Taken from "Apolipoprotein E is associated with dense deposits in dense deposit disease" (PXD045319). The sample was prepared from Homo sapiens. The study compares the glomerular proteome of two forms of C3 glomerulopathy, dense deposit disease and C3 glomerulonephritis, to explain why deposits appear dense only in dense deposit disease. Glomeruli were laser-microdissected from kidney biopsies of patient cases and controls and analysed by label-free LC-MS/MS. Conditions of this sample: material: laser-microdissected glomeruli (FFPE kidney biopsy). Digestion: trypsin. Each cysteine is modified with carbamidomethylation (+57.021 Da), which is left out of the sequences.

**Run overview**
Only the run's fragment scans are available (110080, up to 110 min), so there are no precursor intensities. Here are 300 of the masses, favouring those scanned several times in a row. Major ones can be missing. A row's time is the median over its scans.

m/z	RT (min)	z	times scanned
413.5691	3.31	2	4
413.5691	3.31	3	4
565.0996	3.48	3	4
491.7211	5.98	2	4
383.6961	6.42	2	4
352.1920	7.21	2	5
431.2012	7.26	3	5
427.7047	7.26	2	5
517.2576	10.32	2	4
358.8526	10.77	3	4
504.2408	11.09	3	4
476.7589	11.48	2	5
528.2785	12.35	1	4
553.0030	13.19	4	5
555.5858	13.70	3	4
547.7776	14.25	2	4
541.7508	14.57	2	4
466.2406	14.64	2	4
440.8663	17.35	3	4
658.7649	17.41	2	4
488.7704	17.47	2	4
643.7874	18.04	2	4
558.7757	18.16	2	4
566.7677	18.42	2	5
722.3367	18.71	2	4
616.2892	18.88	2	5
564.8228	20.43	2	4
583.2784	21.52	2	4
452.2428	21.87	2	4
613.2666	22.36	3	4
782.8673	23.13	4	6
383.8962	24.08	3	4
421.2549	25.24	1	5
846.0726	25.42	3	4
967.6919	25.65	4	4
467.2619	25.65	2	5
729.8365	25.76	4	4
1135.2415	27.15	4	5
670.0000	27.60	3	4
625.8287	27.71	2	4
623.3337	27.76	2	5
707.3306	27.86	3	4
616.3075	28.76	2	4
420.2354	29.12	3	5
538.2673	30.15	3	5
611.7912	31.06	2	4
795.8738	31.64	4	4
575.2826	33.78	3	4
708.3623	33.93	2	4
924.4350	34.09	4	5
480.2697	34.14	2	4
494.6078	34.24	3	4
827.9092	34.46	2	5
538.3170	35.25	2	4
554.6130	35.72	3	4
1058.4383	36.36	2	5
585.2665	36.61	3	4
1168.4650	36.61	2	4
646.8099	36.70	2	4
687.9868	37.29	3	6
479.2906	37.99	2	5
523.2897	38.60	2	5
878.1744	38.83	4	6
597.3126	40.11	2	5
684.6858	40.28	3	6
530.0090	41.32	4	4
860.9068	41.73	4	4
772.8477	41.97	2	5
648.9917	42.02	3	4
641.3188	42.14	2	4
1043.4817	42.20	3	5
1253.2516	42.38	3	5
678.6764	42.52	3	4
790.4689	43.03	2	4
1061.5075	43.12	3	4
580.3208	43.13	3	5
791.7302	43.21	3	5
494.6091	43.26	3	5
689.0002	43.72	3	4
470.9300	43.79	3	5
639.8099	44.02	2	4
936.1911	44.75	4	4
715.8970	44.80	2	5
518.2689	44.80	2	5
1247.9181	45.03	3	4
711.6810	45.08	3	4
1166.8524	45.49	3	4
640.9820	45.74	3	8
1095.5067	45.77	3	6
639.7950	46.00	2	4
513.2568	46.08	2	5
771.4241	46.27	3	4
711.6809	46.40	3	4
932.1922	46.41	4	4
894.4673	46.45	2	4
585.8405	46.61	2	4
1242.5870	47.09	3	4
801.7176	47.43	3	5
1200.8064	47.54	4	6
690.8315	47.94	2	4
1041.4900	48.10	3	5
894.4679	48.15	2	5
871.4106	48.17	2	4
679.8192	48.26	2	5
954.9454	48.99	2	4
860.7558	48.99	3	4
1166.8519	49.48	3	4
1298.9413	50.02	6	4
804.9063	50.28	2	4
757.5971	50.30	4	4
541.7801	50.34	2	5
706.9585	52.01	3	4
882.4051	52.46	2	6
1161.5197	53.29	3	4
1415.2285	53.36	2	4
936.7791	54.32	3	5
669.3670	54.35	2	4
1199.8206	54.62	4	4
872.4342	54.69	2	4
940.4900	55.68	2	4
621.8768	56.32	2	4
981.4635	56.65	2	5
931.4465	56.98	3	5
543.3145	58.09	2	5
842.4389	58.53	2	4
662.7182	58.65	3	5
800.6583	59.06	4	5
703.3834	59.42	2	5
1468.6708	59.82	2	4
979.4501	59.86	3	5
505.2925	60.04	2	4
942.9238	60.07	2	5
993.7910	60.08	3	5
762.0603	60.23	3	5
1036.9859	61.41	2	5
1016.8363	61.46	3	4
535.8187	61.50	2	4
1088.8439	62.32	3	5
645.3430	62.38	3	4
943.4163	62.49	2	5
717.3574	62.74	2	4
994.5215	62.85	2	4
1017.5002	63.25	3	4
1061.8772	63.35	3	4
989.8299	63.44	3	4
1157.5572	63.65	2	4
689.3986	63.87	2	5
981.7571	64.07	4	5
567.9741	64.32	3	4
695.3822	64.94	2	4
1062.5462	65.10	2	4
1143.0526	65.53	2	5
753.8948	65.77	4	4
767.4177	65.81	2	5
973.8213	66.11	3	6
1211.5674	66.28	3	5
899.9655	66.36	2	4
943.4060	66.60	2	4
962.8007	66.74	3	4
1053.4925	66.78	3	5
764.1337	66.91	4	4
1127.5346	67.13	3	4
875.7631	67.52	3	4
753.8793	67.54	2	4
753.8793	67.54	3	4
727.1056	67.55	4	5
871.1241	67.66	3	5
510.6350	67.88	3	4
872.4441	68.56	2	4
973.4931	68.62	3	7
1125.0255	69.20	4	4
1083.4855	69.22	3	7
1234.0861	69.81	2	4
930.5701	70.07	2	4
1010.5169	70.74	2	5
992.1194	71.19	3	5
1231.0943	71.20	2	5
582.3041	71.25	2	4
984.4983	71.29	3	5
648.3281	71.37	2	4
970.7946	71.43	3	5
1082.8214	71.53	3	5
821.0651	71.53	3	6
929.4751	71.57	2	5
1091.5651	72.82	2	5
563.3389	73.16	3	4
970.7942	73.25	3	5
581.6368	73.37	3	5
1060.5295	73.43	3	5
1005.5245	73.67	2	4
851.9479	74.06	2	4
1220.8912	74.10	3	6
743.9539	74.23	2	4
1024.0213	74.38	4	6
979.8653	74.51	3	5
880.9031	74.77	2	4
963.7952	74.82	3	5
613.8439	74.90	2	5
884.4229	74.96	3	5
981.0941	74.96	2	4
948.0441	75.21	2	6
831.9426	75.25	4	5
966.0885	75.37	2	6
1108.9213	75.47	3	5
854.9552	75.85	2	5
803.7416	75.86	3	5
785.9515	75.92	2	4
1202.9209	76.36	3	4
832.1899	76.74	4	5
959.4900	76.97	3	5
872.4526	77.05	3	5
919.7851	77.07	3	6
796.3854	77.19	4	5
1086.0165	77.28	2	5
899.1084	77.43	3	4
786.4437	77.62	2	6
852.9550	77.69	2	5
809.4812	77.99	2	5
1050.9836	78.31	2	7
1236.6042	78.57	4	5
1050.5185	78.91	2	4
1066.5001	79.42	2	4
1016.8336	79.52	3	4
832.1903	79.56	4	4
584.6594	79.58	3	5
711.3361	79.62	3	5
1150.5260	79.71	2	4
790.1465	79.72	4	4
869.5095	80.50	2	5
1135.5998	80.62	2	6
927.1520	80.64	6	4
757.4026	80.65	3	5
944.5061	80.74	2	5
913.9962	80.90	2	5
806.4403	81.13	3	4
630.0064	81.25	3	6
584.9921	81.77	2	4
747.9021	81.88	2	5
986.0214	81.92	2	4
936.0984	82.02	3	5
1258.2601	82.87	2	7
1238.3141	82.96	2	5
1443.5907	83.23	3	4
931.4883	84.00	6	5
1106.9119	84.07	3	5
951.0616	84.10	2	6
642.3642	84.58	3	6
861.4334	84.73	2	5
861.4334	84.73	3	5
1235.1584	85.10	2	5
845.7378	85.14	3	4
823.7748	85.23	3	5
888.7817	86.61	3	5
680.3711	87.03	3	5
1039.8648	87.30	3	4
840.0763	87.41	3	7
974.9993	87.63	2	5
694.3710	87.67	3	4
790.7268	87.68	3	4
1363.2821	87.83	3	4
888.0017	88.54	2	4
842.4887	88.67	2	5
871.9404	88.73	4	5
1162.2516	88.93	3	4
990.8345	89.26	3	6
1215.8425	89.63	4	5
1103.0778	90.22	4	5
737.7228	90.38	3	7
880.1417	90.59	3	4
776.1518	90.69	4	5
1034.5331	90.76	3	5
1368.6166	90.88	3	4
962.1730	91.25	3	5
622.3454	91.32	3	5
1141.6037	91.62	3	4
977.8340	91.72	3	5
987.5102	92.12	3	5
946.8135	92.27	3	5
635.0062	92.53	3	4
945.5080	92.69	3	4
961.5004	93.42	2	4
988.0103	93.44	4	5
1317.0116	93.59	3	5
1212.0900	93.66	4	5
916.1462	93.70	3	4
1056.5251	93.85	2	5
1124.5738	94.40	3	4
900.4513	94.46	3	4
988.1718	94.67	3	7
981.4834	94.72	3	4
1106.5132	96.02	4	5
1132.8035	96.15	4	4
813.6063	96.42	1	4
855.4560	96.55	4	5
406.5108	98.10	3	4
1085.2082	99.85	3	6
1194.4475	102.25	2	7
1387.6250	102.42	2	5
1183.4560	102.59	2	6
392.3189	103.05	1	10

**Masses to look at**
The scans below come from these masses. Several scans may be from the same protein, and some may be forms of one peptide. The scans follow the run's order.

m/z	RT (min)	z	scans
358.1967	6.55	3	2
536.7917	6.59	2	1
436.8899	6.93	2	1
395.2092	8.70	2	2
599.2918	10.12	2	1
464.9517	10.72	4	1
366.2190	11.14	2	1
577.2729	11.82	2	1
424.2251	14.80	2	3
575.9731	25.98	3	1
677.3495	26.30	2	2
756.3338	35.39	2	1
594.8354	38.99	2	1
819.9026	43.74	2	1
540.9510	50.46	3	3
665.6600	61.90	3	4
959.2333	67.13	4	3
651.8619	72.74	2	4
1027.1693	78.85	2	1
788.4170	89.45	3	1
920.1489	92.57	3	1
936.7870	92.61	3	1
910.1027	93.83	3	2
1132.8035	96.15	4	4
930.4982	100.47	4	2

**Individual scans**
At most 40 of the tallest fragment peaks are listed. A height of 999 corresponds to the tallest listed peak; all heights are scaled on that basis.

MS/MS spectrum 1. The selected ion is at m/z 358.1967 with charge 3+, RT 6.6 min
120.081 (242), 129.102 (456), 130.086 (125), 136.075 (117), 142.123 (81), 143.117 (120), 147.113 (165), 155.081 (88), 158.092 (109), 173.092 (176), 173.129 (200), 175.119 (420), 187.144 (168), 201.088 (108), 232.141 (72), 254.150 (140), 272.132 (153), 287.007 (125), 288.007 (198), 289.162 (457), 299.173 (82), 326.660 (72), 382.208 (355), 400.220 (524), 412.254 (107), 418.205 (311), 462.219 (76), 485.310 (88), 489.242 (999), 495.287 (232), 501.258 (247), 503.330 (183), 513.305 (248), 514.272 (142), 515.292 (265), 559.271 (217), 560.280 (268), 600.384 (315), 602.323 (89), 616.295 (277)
Call: KEAAALEQGR
Confidence: firm, 99%
Protein: Capping protein-inhibiting regulator of actin dynamics (CRACD, Q6ZU35)
Peak annotations: 158.092 [y1-NH3]; 175.119 [y1]; 232.141 [y2]; 382.208 [b4-H2O]; 400.220 [b4]; 489.242 [y4]; 602.323 [y5]

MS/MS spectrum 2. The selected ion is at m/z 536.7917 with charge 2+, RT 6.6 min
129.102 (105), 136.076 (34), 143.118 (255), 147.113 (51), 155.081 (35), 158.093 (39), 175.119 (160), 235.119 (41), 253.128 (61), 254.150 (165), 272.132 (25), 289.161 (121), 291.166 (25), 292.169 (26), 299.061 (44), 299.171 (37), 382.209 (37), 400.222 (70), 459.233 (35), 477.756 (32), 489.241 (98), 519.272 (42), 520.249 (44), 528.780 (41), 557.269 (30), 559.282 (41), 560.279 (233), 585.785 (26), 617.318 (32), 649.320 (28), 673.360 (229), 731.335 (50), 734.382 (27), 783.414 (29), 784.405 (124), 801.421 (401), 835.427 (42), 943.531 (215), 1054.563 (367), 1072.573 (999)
The same neutral mass as scan 1, at another charge and at about the same time. Shared peaks include that scan's b4, y1 and y4.
Call: KEAAALEQGR
Confidence: good, 85%
Protein: Capping protein-inhibiting regulator of actin dynamics (CRACD, Q6ZU35)
Peak annotations: 158.093 [y1-NH3]; 175.119 [y1]; 382.209 [b4-H2O]; 400.222 [b4]; 489.241 [y4]; 673.360 [y6]; 1072.573 [precursor]

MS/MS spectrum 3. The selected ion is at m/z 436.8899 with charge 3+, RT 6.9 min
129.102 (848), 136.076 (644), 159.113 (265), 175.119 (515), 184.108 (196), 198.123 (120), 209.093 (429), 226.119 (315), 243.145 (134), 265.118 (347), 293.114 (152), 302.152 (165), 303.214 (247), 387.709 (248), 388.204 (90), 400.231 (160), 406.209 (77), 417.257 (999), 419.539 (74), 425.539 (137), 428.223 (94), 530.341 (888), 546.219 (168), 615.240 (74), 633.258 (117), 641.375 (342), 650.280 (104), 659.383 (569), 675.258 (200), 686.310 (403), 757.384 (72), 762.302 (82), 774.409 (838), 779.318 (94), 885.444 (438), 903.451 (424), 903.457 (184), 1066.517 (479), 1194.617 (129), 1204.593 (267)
Call: NKYEDEINKR
Confidence: firm, 99%
Protein: Keratin, type II cytoskeletal 1 (KRT1, P04264) (or a close relative), a common contaminant
Peak annotations: 136.076 [immonium Y]; 175.119 [y1]; 226.119 [b2-NH3]; 243.145 [b2]; 265.118 [YE-CO internal]; 293.114 [YE internal]; 303.214 [y2]; 387.709 [y6(2+)]; 400.231 [y3-NH3]; 406.209 [b3]; 417.257 [y3]; 530.341 [y4]; 633.258 [b5-NH3]; 641.375 [y5-H2O]; 650.280 [b5]; 659.383 [y5]; 757.384 [y6-NH3]; 762.302 [b6-NH3]; 774.409 [y6]; 779.318 [b6]; 885.444 [y7-H2O]; 903.451 [y7]; 1066.517 [y8]; 1194.617 [y9]

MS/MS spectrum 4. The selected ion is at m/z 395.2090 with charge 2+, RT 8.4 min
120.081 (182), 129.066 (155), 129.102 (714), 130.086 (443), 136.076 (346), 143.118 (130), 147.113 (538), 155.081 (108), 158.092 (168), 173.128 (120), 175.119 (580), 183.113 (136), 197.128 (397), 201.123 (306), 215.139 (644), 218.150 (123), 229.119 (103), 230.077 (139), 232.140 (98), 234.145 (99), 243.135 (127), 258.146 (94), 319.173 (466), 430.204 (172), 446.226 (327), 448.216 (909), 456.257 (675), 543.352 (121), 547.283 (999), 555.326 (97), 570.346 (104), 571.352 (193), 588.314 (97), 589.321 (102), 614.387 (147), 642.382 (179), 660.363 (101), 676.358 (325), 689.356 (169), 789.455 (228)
Call: EIVESGR
Confidence: firm, 99%
Protein: Huntingtin-interacting protein 1 (HIP1, O00291) (or a close relative)
Peak annotations: 158.092 [y1-NH3]; 175.119 [y1]; 215.139 [a2]; 232.140 [y2]; 243.135 [b2]; 319.173 [y3]; 430.204 [y4-H2O]; 448.216 [y4]; 547.283 [y5]; 660.363 [y6]

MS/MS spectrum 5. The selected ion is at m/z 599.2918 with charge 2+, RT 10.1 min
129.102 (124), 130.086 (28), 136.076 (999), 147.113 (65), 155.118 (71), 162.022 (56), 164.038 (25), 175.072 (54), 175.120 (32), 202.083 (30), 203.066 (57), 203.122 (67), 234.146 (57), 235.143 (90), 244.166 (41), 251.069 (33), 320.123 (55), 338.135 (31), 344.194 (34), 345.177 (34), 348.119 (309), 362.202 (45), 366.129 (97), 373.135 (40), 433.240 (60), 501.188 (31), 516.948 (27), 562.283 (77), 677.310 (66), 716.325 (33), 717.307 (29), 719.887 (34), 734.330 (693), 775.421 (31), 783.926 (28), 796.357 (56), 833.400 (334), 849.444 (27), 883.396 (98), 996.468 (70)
Call: KESSQSSTQSK via the M+1 peak
Confidence: firm, 99%
Protein: DNA/RNA-binding protein KIN17 (KIN, O60870)
Peak annotations: 129.102 [y1-H2O]; 130.086 [y1-NH3]; 147.113 [y1]; 234.146 [y2]; 344.194 [y3-H2O]; 345.177 [b3]; 362.202 [y3]; 716.325 [b7-H2O]; 717.307 [b7-NH3]; 734.330 [b7]

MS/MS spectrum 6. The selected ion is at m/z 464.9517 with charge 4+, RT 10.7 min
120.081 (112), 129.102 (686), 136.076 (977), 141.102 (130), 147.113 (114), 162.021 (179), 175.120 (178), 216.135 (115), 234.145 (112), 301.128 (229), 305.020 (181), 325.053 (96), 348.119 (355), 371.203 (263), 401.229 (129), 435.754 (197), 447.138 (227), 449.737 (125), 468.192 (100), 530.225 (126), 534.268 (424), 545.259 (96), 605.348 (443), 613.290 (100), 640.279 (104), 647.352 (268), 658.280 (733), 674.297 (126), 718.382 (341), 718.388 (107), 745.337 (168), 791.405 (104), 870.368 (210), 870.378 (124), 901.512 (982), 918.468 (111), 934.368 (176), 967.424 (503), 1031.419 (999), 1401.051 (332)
Call: ERDEAGPAPPCMM(+15.99)HSR
Confidence: tentative, 50%
Runners-up: ERDEAGPAPPCM(+15.99)MHSR (tentative, 40%)
Too few site-determining ions to place the modification firmly.
Protein: Tubulointerstitial nephritis antigen-like (TINAGL1, Q9GZM7)
Peak annotations (best match): 175.120 [y1]; 301.128 [b5(2+)]; 530.225 [b4]; 613.290 [y5-CH4SO]; 640.279 [b6-H2O]; 658.280 [b6]; 870.368 [y7-CH4SO]; 934.368 [y7]; 967.424 [y8-CH4SO]; 1031.419 [y8]

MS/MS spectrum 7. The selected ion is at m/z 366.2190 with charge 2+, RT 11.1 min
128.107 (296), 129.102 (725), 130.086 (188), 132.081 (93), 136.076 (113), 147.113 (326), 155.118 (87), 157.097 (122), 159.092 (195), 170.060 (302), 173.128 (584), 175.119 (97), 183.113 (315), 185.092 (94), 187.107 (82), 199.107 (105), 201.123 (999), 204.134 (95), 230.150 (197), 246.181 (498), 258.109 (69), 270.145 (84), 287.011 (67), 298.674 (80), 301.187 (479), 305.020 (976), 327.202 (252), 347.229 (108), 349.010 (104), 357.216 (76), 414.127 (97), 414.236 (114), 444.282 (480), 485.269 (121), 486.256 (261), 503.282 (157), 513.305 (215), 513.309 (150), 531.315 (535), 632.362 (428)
Call: VTSPTKV
Confidence: firm, 99%
Protein: Caldesmon (CALD1, Q05682)
Peak annotations: 157.097 [SP-CO internal]; 173.128 [a2]; 183.113 [b2-H2O]; 185.092 [SP internal]; 199.107 [PT internal]; 201.123 [b2]; 230.150 [TK internal]; 246.181 [y2]; 270.145 [b3-H2O]; 298.674 [b6-H2O(2+)]; 327.202 [PTK internal]; 347.229 [y3]; 357.216 [precursor-H2O(2+)]; 414.236 [SPTK internal]; 444.282 [y4]; 486.256 [b5]; 513.305 [y5-H2O]; 531.315 [y5]; 632.362 [y6]

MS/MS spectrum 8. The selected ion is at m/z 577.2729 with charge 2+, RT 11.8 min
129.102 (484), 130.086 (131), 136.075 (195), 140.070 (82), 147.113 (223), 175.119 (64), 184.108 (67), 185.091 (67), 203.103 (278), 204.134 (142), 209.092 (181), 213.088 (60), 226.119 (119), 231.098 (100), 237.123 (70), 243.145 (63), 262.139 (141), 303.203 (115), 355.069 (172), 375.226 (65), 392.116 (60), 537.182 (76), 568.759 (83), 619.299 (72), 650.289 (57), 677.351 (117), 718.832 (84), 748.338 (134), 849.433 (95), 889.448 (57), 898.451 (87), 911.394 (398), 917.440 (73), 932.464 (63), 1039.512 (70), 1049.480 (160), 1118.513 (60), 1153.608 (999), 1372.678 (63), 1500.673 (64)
Relative to scan 3, the neutral mass is about 155.12 Da lighter. Shared peaks include scan 3's b2 and b5. Shifted by that mass: that scan's y3 to 262.139 (y2 here), y4 to 375.226 (y3 here), y6 to 619.299 (y5 here), y7 to 748.338 (y6 here), y8 to 911.394 (y7 here).
Call: NKYEDEIN(+0.98)K
Confidence: firm, 99%
Protein: Keratin, type II cytoskeletal 1 (KRT1, P04264) (or a close relative), a common contaminant
Peak annotations: 129.102 [y1-H2O]; 130.086 [y1-NH3]; 136.075 [immonium Y]; 147.113 [y1]; 226.119 [b2-NH3]; 243.145 [b2]; 262.139 [y2]; 375.226 [y3]; 537.182 [YEDE internal]; 568.759 [precursor-NH3(2+)]; 619.299 [y5]; 650.289 [b5]; 748.338 [y6]; 911.394 [y7]; 1039.512 [y8]

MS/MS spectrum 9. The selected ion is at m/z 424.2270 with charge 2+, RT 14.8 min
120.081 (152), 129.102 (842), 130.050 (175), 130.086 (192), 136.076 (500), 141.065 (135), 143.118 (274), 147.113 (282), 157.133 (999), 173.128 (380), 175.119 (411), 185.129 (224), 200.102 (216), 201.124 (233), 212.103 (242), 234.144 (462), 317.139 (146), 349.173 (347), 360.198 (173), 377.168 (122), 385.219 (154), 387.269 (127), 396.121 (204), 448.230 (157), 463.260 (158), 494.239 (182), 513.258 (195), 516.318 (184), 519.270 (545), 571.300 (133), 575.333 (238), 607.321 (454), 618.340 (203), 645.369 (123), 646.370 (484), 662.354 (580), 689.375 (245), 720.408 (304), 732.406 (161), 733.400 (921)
Call: GTAVAICR
Confidence: good, 95%
Protein: Sarcoplasmic/endoplasmic reticulum calcium ATPase 2 (ATP2A2, P16615) (or a close relative)
Peak annotations: 141.065 [b2-H2O]; 175.119 [y1]; 212.103 [b3-H2O]; 317.139 [y2-H2O]; 448.230 [y3]; 519.270 [y4]; 618.340 [y5]; 689.375 [y6]

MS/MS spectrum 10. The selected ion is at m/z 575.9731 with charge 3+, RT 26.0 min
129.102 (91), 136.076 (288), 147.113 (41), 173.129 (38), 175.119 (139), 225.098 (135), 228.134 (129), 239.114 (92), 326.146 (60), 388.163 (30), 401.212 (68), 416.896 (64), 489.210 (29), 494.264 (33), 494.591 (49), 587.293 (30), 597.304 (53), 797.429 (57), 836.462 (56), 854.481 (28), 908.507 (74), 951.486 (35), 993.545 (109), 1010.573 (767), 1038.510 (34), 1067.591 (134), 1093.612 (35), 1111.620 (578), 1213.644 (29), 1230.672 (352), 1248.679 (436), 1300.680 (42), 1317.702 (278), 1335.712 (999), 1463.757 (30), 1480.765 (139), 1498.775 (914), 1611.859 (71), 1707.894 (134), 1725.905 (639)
Call: GGIYSHTPVSLGRPER
Confidence: firm, 99%
Protein: Tubulointerstitial nephritis antigen-like (TINAGL1, Q9GZM7)
Peak annotations: 136.076 [immonium Y]; 175.119 [y1]; 225.098 [SH internal]; 228.134 [b3]; 239.114 [HT internal]; 326.146 [SHT internal]; 388.163 [YSH internal]; 401.212 [y3]; 489.210 [YSHT internal]; 597.304 [y5-NH3]; 797.429 [y7-NH3]; 993.545 [y9-NH3]; 1010.573 [y9]; 1093.612 [y10-H2O]; 1111.620 [y10]; 1230.672 [y11-H2O]; 1248.679 [y11]; 1317.702 [y12-H2O]; 1335.712 [y12]; 1480.765 [y13-H2O]; 1498.775 [y13]; 1611.859 [y14]; 1725.905 [precursor]

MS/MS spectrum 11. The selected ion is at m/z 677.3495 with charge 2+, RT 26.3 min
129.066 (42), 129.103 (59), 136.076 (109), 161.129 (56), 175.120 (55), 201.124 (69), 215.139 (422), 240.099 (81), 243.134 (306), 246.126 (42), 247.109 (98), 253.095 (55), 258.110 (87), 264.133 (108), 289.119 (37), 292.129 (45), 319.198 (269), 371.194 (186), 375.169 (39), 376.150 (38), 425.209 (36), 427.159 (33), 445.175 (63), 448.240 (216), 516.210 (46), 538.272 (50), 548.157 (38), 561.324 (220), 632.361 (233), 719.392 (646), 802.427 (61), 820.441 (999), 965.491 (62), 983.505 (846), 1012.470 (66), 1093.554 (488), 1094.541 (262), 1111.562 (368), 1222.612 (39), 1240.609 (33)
Call: no confident match

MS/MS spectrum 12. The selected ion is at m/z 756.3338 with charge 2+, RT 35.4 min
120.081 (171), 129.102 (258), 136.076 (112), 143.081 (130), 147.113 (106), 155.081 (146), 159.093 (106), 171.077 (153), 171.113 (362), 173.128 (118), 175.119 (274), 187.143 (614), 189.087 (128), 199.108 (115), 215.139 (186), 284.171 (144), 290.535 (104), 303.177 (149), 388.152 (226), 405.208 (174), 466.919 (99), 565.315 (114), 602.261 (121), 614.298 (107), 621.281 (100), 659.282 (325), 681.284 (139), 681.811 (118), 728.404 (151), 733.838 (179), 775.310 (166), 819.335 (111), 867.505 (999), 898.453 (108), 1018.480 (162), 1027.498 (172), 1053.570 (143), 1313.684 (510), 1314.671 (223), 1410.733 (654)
Call: unidentified

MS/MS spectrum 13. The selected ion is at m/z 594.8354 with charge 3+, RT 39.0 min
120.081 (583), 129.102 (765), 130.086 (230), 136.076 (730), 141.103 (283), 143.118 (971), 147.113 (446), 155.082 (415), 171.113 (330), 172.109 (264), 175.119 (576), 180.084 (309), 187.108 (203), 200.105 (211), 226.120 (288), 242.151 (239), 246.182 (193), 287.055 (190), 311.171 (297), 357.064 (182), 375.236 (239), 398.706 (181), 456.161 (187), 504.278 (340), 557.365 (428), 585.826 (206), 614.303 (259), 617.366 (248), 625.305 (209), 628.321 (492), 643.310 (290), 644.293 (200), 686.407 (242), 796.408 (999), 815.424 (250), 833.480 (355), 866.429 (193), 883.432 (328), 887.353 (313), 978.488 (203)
Call: unidentified

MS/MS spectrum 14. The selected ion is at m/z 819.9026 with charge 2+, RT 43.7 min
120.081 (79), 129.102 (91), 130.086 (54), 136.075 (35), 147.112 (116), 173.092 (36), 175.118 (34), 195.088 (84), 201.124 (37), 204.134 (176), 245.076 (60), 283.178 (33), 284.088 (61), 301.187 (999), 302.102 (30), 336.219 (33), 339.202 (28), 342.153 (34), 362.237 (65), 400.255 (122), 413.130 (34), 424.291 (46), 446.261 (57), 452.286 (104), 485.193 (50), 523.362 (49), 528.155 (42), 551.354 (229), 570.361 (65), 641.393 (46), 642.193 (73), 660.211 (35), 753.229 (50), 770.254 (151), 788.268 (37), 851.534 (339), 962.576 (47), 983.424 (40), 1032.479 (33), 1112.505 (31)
Call: EGDEDNQPLAGLVPGK
Confidence: firm, 99%
Protein: Protein PALS1 (PALS1, Q8N3R9)
Peak annotations: 129.102 [y1-H2O]; 130.086 [y1-NH3]; 147.112 [y1]; 204.134 [y2]; 245.076 [DE internal]; 283.178 [y3-H2O]; 284.088 [b3-H2O]; 301.187 [y3]; 302.102 [b3]; 339.202 [QPL internal]; 400.255 [y4]; 413.130 [b4-H2O]; 452.286 [PLAGL internal]; 528.155 [b5-H2O]; 551.354 [PLAGLV internal]; 570.361 [y6]; 641.393 [y7]; 642.193 [b6-H2O]; 660.211 [b6]; 770.254 [b7-H2O]; 788.268 [b7]; 851.534 [y9]

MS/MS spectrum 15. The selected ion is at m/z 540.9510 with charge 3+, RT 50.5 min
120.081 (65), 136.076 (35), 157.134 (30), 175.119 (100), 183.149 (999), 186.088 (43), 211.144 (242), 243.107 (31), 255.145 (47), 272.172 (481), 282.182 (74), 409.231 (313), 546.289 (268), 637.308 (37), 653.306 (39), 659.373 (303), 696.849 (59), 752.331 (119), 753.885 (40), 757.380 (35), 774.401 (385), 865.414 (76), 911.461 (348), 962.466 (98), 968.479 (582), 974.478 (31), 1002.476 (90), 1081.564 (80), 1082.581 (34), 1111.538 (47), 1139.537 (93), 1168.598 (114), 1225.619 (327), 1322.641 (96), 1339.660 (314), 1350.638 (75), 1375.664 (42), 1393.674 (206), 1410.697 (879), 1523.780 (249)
Call: IGSNM(+15.99)ESLLQKLDR via the M+1 peak
Confidence: speculative, 20%
Runners-up: GRYGVRQSLCTPAR (speculative, 10%)
Different peptides fit this precursor.
Protein: Protein TASOR (TASOR, Q9UK61), if the peptide is right
Peak annotations (best match): 175.119 [y1]; 659.373 [y5]; 753.885 [y13(2+)]

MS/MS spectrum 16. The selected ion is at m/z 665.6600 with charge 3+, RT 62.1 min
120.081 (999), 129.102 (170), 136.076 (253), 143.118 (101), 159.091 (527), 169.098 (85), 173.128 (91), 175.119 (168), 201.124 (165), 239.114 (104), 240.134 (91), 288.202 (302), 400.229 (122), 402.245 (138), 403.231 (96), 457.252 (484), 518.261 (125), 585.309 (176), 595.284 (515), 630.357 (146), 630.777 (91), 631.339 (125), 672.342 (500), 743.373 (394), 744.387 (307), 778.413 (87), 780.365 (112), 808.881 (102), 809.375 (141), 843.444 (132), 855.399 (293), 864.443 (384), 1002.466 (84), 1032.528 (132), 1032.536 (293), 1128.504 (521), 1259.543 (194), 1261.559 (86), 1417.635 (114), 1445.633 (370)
Call: THNLEPYFESFIN(+0.98)NLR
Confidence: speculative, 20%
Runners-up: THNLEPYFESFINN(+0.98)LR (speculative, 20%)
Too few site-determining ions to place the modification firmly.
Protein: Keratin, type II cytoskeletal 1 (KRT1, P04264) (or a close relative), a common contaminant, if the peptide is right
Peak annotations (best match): 120.081 [immonium F]; 136.076 [immonium Y]; 175.119 [y1]; 239.114 [b2]; 288.202 [y2]; 402.245 [y3]; 595.284 [b5]; 630.357 [y5]; 855.399 [b7]; 1002.466 [b8]

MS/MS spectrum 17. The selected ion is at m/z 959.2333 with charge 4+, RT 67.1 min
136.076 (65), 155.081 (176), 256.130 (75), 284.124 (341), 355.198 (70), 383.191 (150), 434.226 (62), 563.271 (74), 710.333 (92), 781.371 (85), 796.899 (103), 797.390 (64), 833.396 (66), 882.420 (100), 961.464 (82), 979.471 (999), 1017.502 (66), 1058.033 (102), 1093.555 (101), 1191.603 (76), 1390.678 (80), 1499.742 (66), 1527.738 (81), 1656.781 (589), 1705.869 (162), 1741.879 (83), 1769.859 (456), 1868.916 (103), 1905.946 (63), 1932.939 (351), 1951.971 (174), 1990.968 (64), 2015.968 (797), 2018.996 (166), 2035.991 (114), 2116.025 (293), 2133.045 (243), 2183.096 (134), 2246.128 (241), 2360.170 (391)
Call: LGTIRPSSSVM(+15.99)NMHEIYTVLNPGEVLPTAFEASEK
Confidence: fair, 70%
Runners-up: LGTIRPSSSVMNM(+15.99)HEIYTVLNPGEVLPTAFEASEK (speculative, 20%)
Too few site-determining ions to place the modification firmly.
Protein: Tubulointerstitial nephritis antigen-like (TINAGL1, Q9GZM7)
Peak annotations (best match): 136.076 [immonium Y]; 155.081 [PG internal]; 284.124 [PGE internal]; 383.191 [PGEV internal]; 434.226 [y4]; 563.271 [y5]; 710.333 [y6]; 781.371 [y7]; 882.420 [y8]; 961.464 [y9-H2O]; 979.471 [y9]; 1390.678 [b13]; 1499.742 [a14]; 1527.738 [b14]; 1656.781 [b15]; 1705.869 [b16-CH4SO]; 1741.879 [a16]; 1769.859 [b16]; 1932.939 [b17]; 2015.968 [b18-H2O]; 2116.025 [b19-NH3]; 2133.045 [b19]; 2246.128 [b20]; 2360.170 [b21]

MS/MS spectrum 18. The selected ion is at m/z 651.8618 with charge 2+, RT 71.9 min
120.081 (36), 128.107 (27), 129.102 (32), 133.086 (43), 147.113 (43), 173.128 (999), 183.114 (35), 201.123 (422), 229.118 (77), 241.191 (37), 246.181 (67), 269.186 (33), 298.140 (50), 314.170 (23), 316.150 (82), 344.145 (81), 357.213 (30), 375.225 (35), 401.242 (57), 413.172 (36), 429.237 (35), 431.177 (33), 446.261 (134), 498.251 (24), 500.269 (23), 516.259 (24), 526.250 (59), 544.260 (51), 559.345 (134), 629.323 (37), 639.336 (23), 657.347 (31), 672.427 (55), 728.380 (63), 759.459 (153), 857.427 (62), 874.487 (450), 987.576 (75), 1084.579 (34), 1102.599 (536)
Call: SLDLDSIIAEVK
Confidence: firm, 99%
Protein: Keratin, type II cytoskeletal 1 (KRT1, P04264) (or a close relative), a common contaminant
Peak annotations: 129.102 [y1-H2O]; 147.113 [y1]; 173.128 [a2]; 183.114 [b2-H2O]; 201.123 [b2]; 229.118 [LD internal]; 246.181 [y2]; 298.140 [b3-H2O]; 314.170 [IAE internal]; 316.150 [b3]; 344.145 [DLD internal]; 357.213 [y3-H2O]; 375.225 [y3]; 401.242 [a4]; 429.237 [b4]; 431.177 [DLDS internal]; 446.261 [y4]; 526.250 [b5-H2O]; 544.260 [b5]; 559.345 [y5]; 672.427 [y6]; 759.459 [y7]; 874.487 [y8]; 987.576 [y9]; 1084.579 [y10-H2O]; 1102.599 [y10]

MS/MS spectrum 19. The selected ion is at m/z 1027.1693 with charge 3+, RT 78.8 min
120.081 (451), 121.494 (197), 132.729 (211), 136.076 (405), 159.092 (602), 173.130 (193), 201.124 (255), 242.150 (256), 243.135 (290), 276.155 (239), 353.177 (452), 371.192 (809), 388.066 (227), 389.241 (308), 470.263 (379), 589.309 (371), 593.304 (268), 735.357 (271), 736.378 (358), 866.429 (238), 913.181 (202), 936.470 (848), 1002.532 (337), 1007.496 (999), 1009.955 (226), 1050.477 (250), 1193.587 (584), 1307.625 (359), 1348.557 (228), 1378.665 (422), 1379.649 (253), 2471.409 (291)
Call: ELQVLQGSLETSAQSEANWAAEFAELEK via the M+1 peak
Confidence: good, 90%
Protein: Huntingtin-interacting protein 1 (HIP1, O00291)
Peak annotations: 120.081 [immonium F]; 159.092 [immonium W]; 173.130 [SL-CO internal]; 201.124 [SL internal]; 242.150 [LQ internal]; 243.135 [b2]; 276.155 [y2]; 353.177 [b3-H2O]; 371.192 [b3]; 389.241 [y3]; 470.263 [b4]; 589.309 [y5]; 736.378 [y6]; 936.470 [y8]; 1007.496 [y9]; 1193.587 [y10]; 1307.625 [y11]; 1378.665 [y12]

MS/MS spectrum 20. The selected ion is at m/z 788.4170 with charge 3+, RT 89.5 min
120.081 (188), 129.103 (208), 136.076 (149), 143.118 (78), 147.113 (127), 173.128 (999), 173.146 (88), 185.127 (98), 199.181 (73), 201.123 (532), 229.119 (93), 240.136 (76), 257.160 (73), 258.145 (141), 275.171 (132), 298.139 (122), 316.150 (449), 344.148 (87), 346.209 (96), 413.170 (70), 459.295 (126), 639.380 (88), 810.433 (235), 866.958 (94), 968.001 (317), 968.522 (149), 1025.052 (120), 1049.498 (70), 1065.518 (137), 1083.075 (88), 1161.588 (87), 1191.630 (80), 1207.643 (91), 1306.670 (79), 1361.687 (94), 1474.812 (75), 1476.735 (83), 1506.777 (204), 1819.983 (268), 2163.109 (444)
Relative to scan 18, this peptide measures about 1060.52 Da heavier. Shared peaks include scan 18's b2, b3 and y1. Shifted by that mass: scan 18's y4 to 1506.777 (y13 here), y7 to 1819.983 (y16 here), y10 to 2163.109 (y19 here).
Call: SLDLDSIIAEVK(+14.02)AQYEDIAQK
Confidence: good, 85%
Protein: Keratin, type II cytoskeletal 1 (KRT1, P04264) (or a close relative), a common contaminant
Peak annotations: 129.103 [y1-H2O]; 136.076 [immonium Y]; 147.113 [y1]; 173.128 [a2]; 185.127 [IA internal]; 201.123 [b2]; 229.119 [LD internal]; 257.160 [y2-H2O]; 258.145 [y2-NH3]; 275.171 [y2]; 298.139 [b3-H2O]; 316.150 [b3]; 344.148 [DLD internal]; 346.209 [y3]; 459.295 [y4]; 810.433 [y14(2+)]; 968.001 [y17(2+)]; 1065.518 [y9]; 1207.643 [y10]; 1506.777 [y13]; 1819.983 [y16]; 2163.109 [y19]

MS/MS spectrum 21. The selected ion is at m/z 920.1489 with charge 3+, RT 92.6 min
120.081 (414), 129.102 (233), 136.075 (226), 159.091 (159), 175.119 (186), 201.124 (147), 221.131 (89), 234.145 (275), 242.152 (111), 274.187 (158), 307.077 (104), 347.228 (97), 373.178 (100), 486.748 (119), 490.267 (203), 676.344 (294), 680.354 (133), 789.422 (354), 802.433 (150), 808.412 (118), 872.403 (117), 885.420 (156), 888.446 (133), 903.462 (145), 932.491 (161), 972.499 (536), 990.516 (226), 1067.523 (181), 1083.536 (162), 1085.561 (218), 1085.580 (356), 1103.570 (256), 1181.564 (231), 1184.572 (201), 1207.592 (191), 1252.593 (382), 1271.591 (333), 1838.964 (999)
Call: (+26.02)-KYSVWVGGSILASLSTFQQM(+15.99)WISK
Confidence: speculative, 35%
Protein: POTE ankyrin domain family member E (POTEE, Q6S8J3) (or a close relative), if the peptide is right
Peak annotations: 120.081 [immonium F]; 129.102 [y1-H2O]; 136.075 [immonium Y]; 159.091 [immonium W]; 201.124 [SI internal]; 234.145 [y2]; 347.228 [y3]; 486.748 [b9-H2O(2+)]; 680.354 [y5]; 789.422 [b6]; 808.412 [y6]; 903.462 [b8]; 972.499 [b9-H2O]; 990.516 [b9]; 1083.536 [y8]; 1085.580 [b10-H2O]; 1103.570 [b10]; 1184.572 [y9]; 1271.591 [y10]; 1838.964 [y16-NH3]

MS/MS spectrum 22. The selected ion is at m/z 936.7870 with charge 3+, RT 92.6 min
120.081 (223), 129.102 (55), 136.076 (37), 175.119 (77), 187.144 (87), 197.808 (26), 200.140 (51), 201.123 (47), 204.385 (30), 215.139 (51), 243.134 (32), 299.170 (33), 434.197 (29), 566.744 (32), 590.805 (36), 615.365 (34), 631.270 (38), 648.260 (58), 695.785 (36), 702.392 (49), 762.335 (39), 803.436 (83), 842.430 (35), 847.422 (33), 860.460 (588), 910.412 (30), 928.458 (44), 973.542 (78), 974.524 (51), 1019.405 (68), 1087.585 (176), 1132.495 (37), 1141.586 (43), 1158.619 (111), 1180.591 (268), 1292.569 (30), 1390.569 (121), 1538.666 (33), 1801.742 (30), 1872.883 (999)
Call: M(+15.99)GSENLNEQLEEFLANIGTSVQNVR
Confidence: firm, 99%
Protein: DCC-interacting protein 13-alpha (APPL1, Q9UKG1)
Peak annotations: 120.081 [immonium F]; 175.119 [y1]; 215.139 [LE-CO internal]; 243.134 [LE internal]; 299.170 [LAN internal]; 615.365 [y5]; 648.260 [b6]; 702.392 [y6]; 803.436 [y7]; 860.460 [y8]; 973.542 [y9]; 1019.405 [b9]; 1087.585 [y10]; 1132.495 [b10]; 1141.586 [y11-NH3]; 1158.619 [y11]; 1390.569 [b12]

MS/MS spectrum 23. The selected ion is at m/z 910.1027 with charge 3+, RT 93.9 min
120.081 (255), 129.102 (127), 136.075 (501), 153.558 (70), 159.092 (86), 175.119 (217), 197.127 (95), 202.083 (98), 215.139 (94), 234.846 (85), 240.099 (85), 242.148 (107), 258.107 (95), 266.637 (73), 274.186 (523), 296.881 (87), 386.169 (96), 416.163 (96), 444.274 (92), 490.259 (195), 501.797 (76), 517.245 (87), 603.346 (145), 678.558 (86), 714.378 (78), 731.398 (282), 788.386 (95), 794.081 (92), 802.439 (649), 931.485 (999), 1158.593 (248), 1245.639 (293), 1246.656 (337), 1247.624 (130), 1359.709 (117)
Call: none found

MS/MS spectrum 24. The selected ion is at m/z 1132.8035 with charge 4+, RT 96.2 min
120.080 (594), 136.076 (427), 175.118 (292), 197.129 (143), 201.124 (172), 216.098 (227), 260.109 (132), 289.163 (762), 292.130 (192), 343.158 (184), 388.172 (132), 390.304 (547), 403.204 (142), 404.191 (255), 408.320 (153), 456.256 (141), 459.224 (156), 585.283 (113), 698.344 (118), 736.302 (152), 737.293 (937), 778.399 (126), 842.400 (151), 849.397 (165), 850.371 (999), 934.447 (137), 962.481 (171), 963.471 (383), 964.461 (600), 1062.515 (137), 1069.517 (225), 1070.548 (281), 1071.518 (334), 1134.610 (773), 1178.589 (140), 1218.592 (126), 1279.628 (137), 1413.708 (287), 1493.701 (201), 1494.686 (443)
Call: LDNLQQEIDFLTALYQAELSQMQTQISETNVILSMDN(+0.98)NR
Confidence: fair, 80%
Runners-up: LDNLQQEIDFLTALYQAELSQMQTQISETNVILSMDNN(+0.98)R (speculative, 5%)
Too few site-determining ions to place the modification firmly.
Protein: Keratin, type II cytoskeletal 1 (KRT1, P04264) (or a close relative), a common contaminant
Peak annotations (best match): 120.080 [immonium F]; 136.076 [immonium Y]; 175.118 [y1]; 201.124 [a2]; 216.098 [SQ internal]; 260.109 [y4(2+)]; 289.163 [y2]; 292.130 [YQ internal]; 343.158 [b3]; 404.191 [y3]; 737.293 [y6]; 850.371 [y7]; 963.471 [y8]; 1062.515 [y9]; 1069.517 [b9]; 1413.708 [b12-NH3]; 1493.701 [y13]

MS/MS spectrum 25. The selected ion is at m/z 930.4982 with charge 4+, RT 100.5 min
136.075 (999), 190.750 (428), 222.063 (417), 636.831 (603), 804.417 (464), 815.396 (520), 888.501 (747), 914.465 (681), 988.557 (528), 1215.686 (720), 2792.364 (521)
Call: VTGEEWLVTTVGAYLPAVFEEVLDLVDAVILTEK
Confidence: tentative, 60%
Protein: Major vault protein (MVP, Q14764), if the peptide is right
Peak annotations: 136.075 [immonium Y]; 815.396 [b7]; 888.501 [y8]; 914.465 [b8]; 1215.686 [y11]

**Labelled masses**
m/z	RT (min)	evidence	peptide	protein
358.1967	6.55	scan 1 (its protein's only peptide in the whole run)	KEAAALEQGR	CRACD (rests on one peptide)
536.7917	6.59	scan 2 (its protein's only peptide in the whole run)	KEAAALEQGR	CRACD (rests on one peptide)
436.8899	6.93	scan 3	NKYEDEINKR	KRT1 (or a close relative), a contaminant
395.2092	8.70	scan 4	EIVESGR	HIP1 (or a close relative)
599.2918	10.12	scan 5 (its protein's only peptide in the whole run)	KESSQSSTQSK via the M+1 peak	KIN (rests on one peptide)
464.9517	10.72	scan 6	ERDEAGPAPPCMM(+15.99)HSR (site uncertain)	TINAGL1
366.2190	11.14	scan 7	VTSPTKV	CALD1
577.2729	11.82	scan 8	NKYEDEIN(+0.98)K	KRT1 (or a close relative), a contaminant
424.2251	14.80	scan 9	GTAVAICR	ATP2A2 (or a close relative)
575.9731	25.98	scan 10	GGIYSHTPVSLGRPER	TINAGL1
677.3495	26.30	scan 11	no label	-
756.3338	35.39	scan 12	no label	-
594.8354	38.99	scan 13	no label	-
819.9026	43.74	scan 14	EGDEDNQPLAGLVPGK	PALS1
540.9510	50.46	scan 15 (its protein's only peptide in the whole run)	IGSNM(+15.99)ESLLQKLDR via the M+1 peak (only a guess)	TASOR, if the peptide is right (rests on one peptide)
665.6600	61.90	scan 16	THNLEPYFESFIN(+0.98)NLR (only a guess)	KRT1 (or a close relative), a contaminant, if the peptide is right
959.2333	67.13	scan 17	LGTIRPSSSVM(+15.99)NMHEIYTVLNPGEVLPTAFEASEK (site uncertain)	TINAGL1
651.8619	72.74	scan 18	SLDLDSIIAEVK	KRT1 (or a close relative), a contaminant
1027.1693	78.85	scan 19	ELQVLQGSLETSAQSEANWAAEFAELEK via the M+1 peak	HIP1
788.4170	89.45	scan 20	SLDLDSIIAEVK(+14.02)AQYEDIAQK	KRT1 (or a close relative), a contaminant
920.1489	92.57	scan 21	(+26.02)-KYSVWVGGSILASLSTFQQM(+15.99)WISK (only a guess)	POTEE (or a close relative), if the peptide is right
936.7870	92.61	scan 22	M(+15.99)GSENLNEQLEEFLANIGTSVQNVR	APPL1
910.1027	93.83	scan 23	no label	-
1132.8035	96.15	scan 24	LDNLQQEIDFLTALYQAELSQMQTQISETNVILSMDN(+0.98)NR (site uncertain)	KRT1 (or a close relative), a contaminant
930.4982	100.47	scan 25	VTGEEWLVTTVGAYLPAVFEEVLDLVDAVILTEK (uncertain)	MVP, if the peptide is right

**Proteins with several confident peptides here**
- Scans 3, 8, 18, 20 and 24: 5 peptides of Keratin, type II cytoskeletal 1 (KRT1, P04264), a common contaminant. These scans cover residues 268-277 and 305-364 of its 644 residues. 2 of the peptides could also come from a close relative. Scan 16 may belong here too.
- Scans 4 and 19: 2 peptides of Huntingtin-interacting protein 1 (HIP1, O00291). These scans cover residues 548-575 and 847-853 of its 1037 residues. 1 of the peptides could also come from a close relative.
- Scans 6, 10 and 17: 3 peptides of Tubulointerstitial nephritis antigen-like (TINAGL1, Q9GZM7). These scans cover residues 178-212, 299-314 and 378-393 of its 467 residues.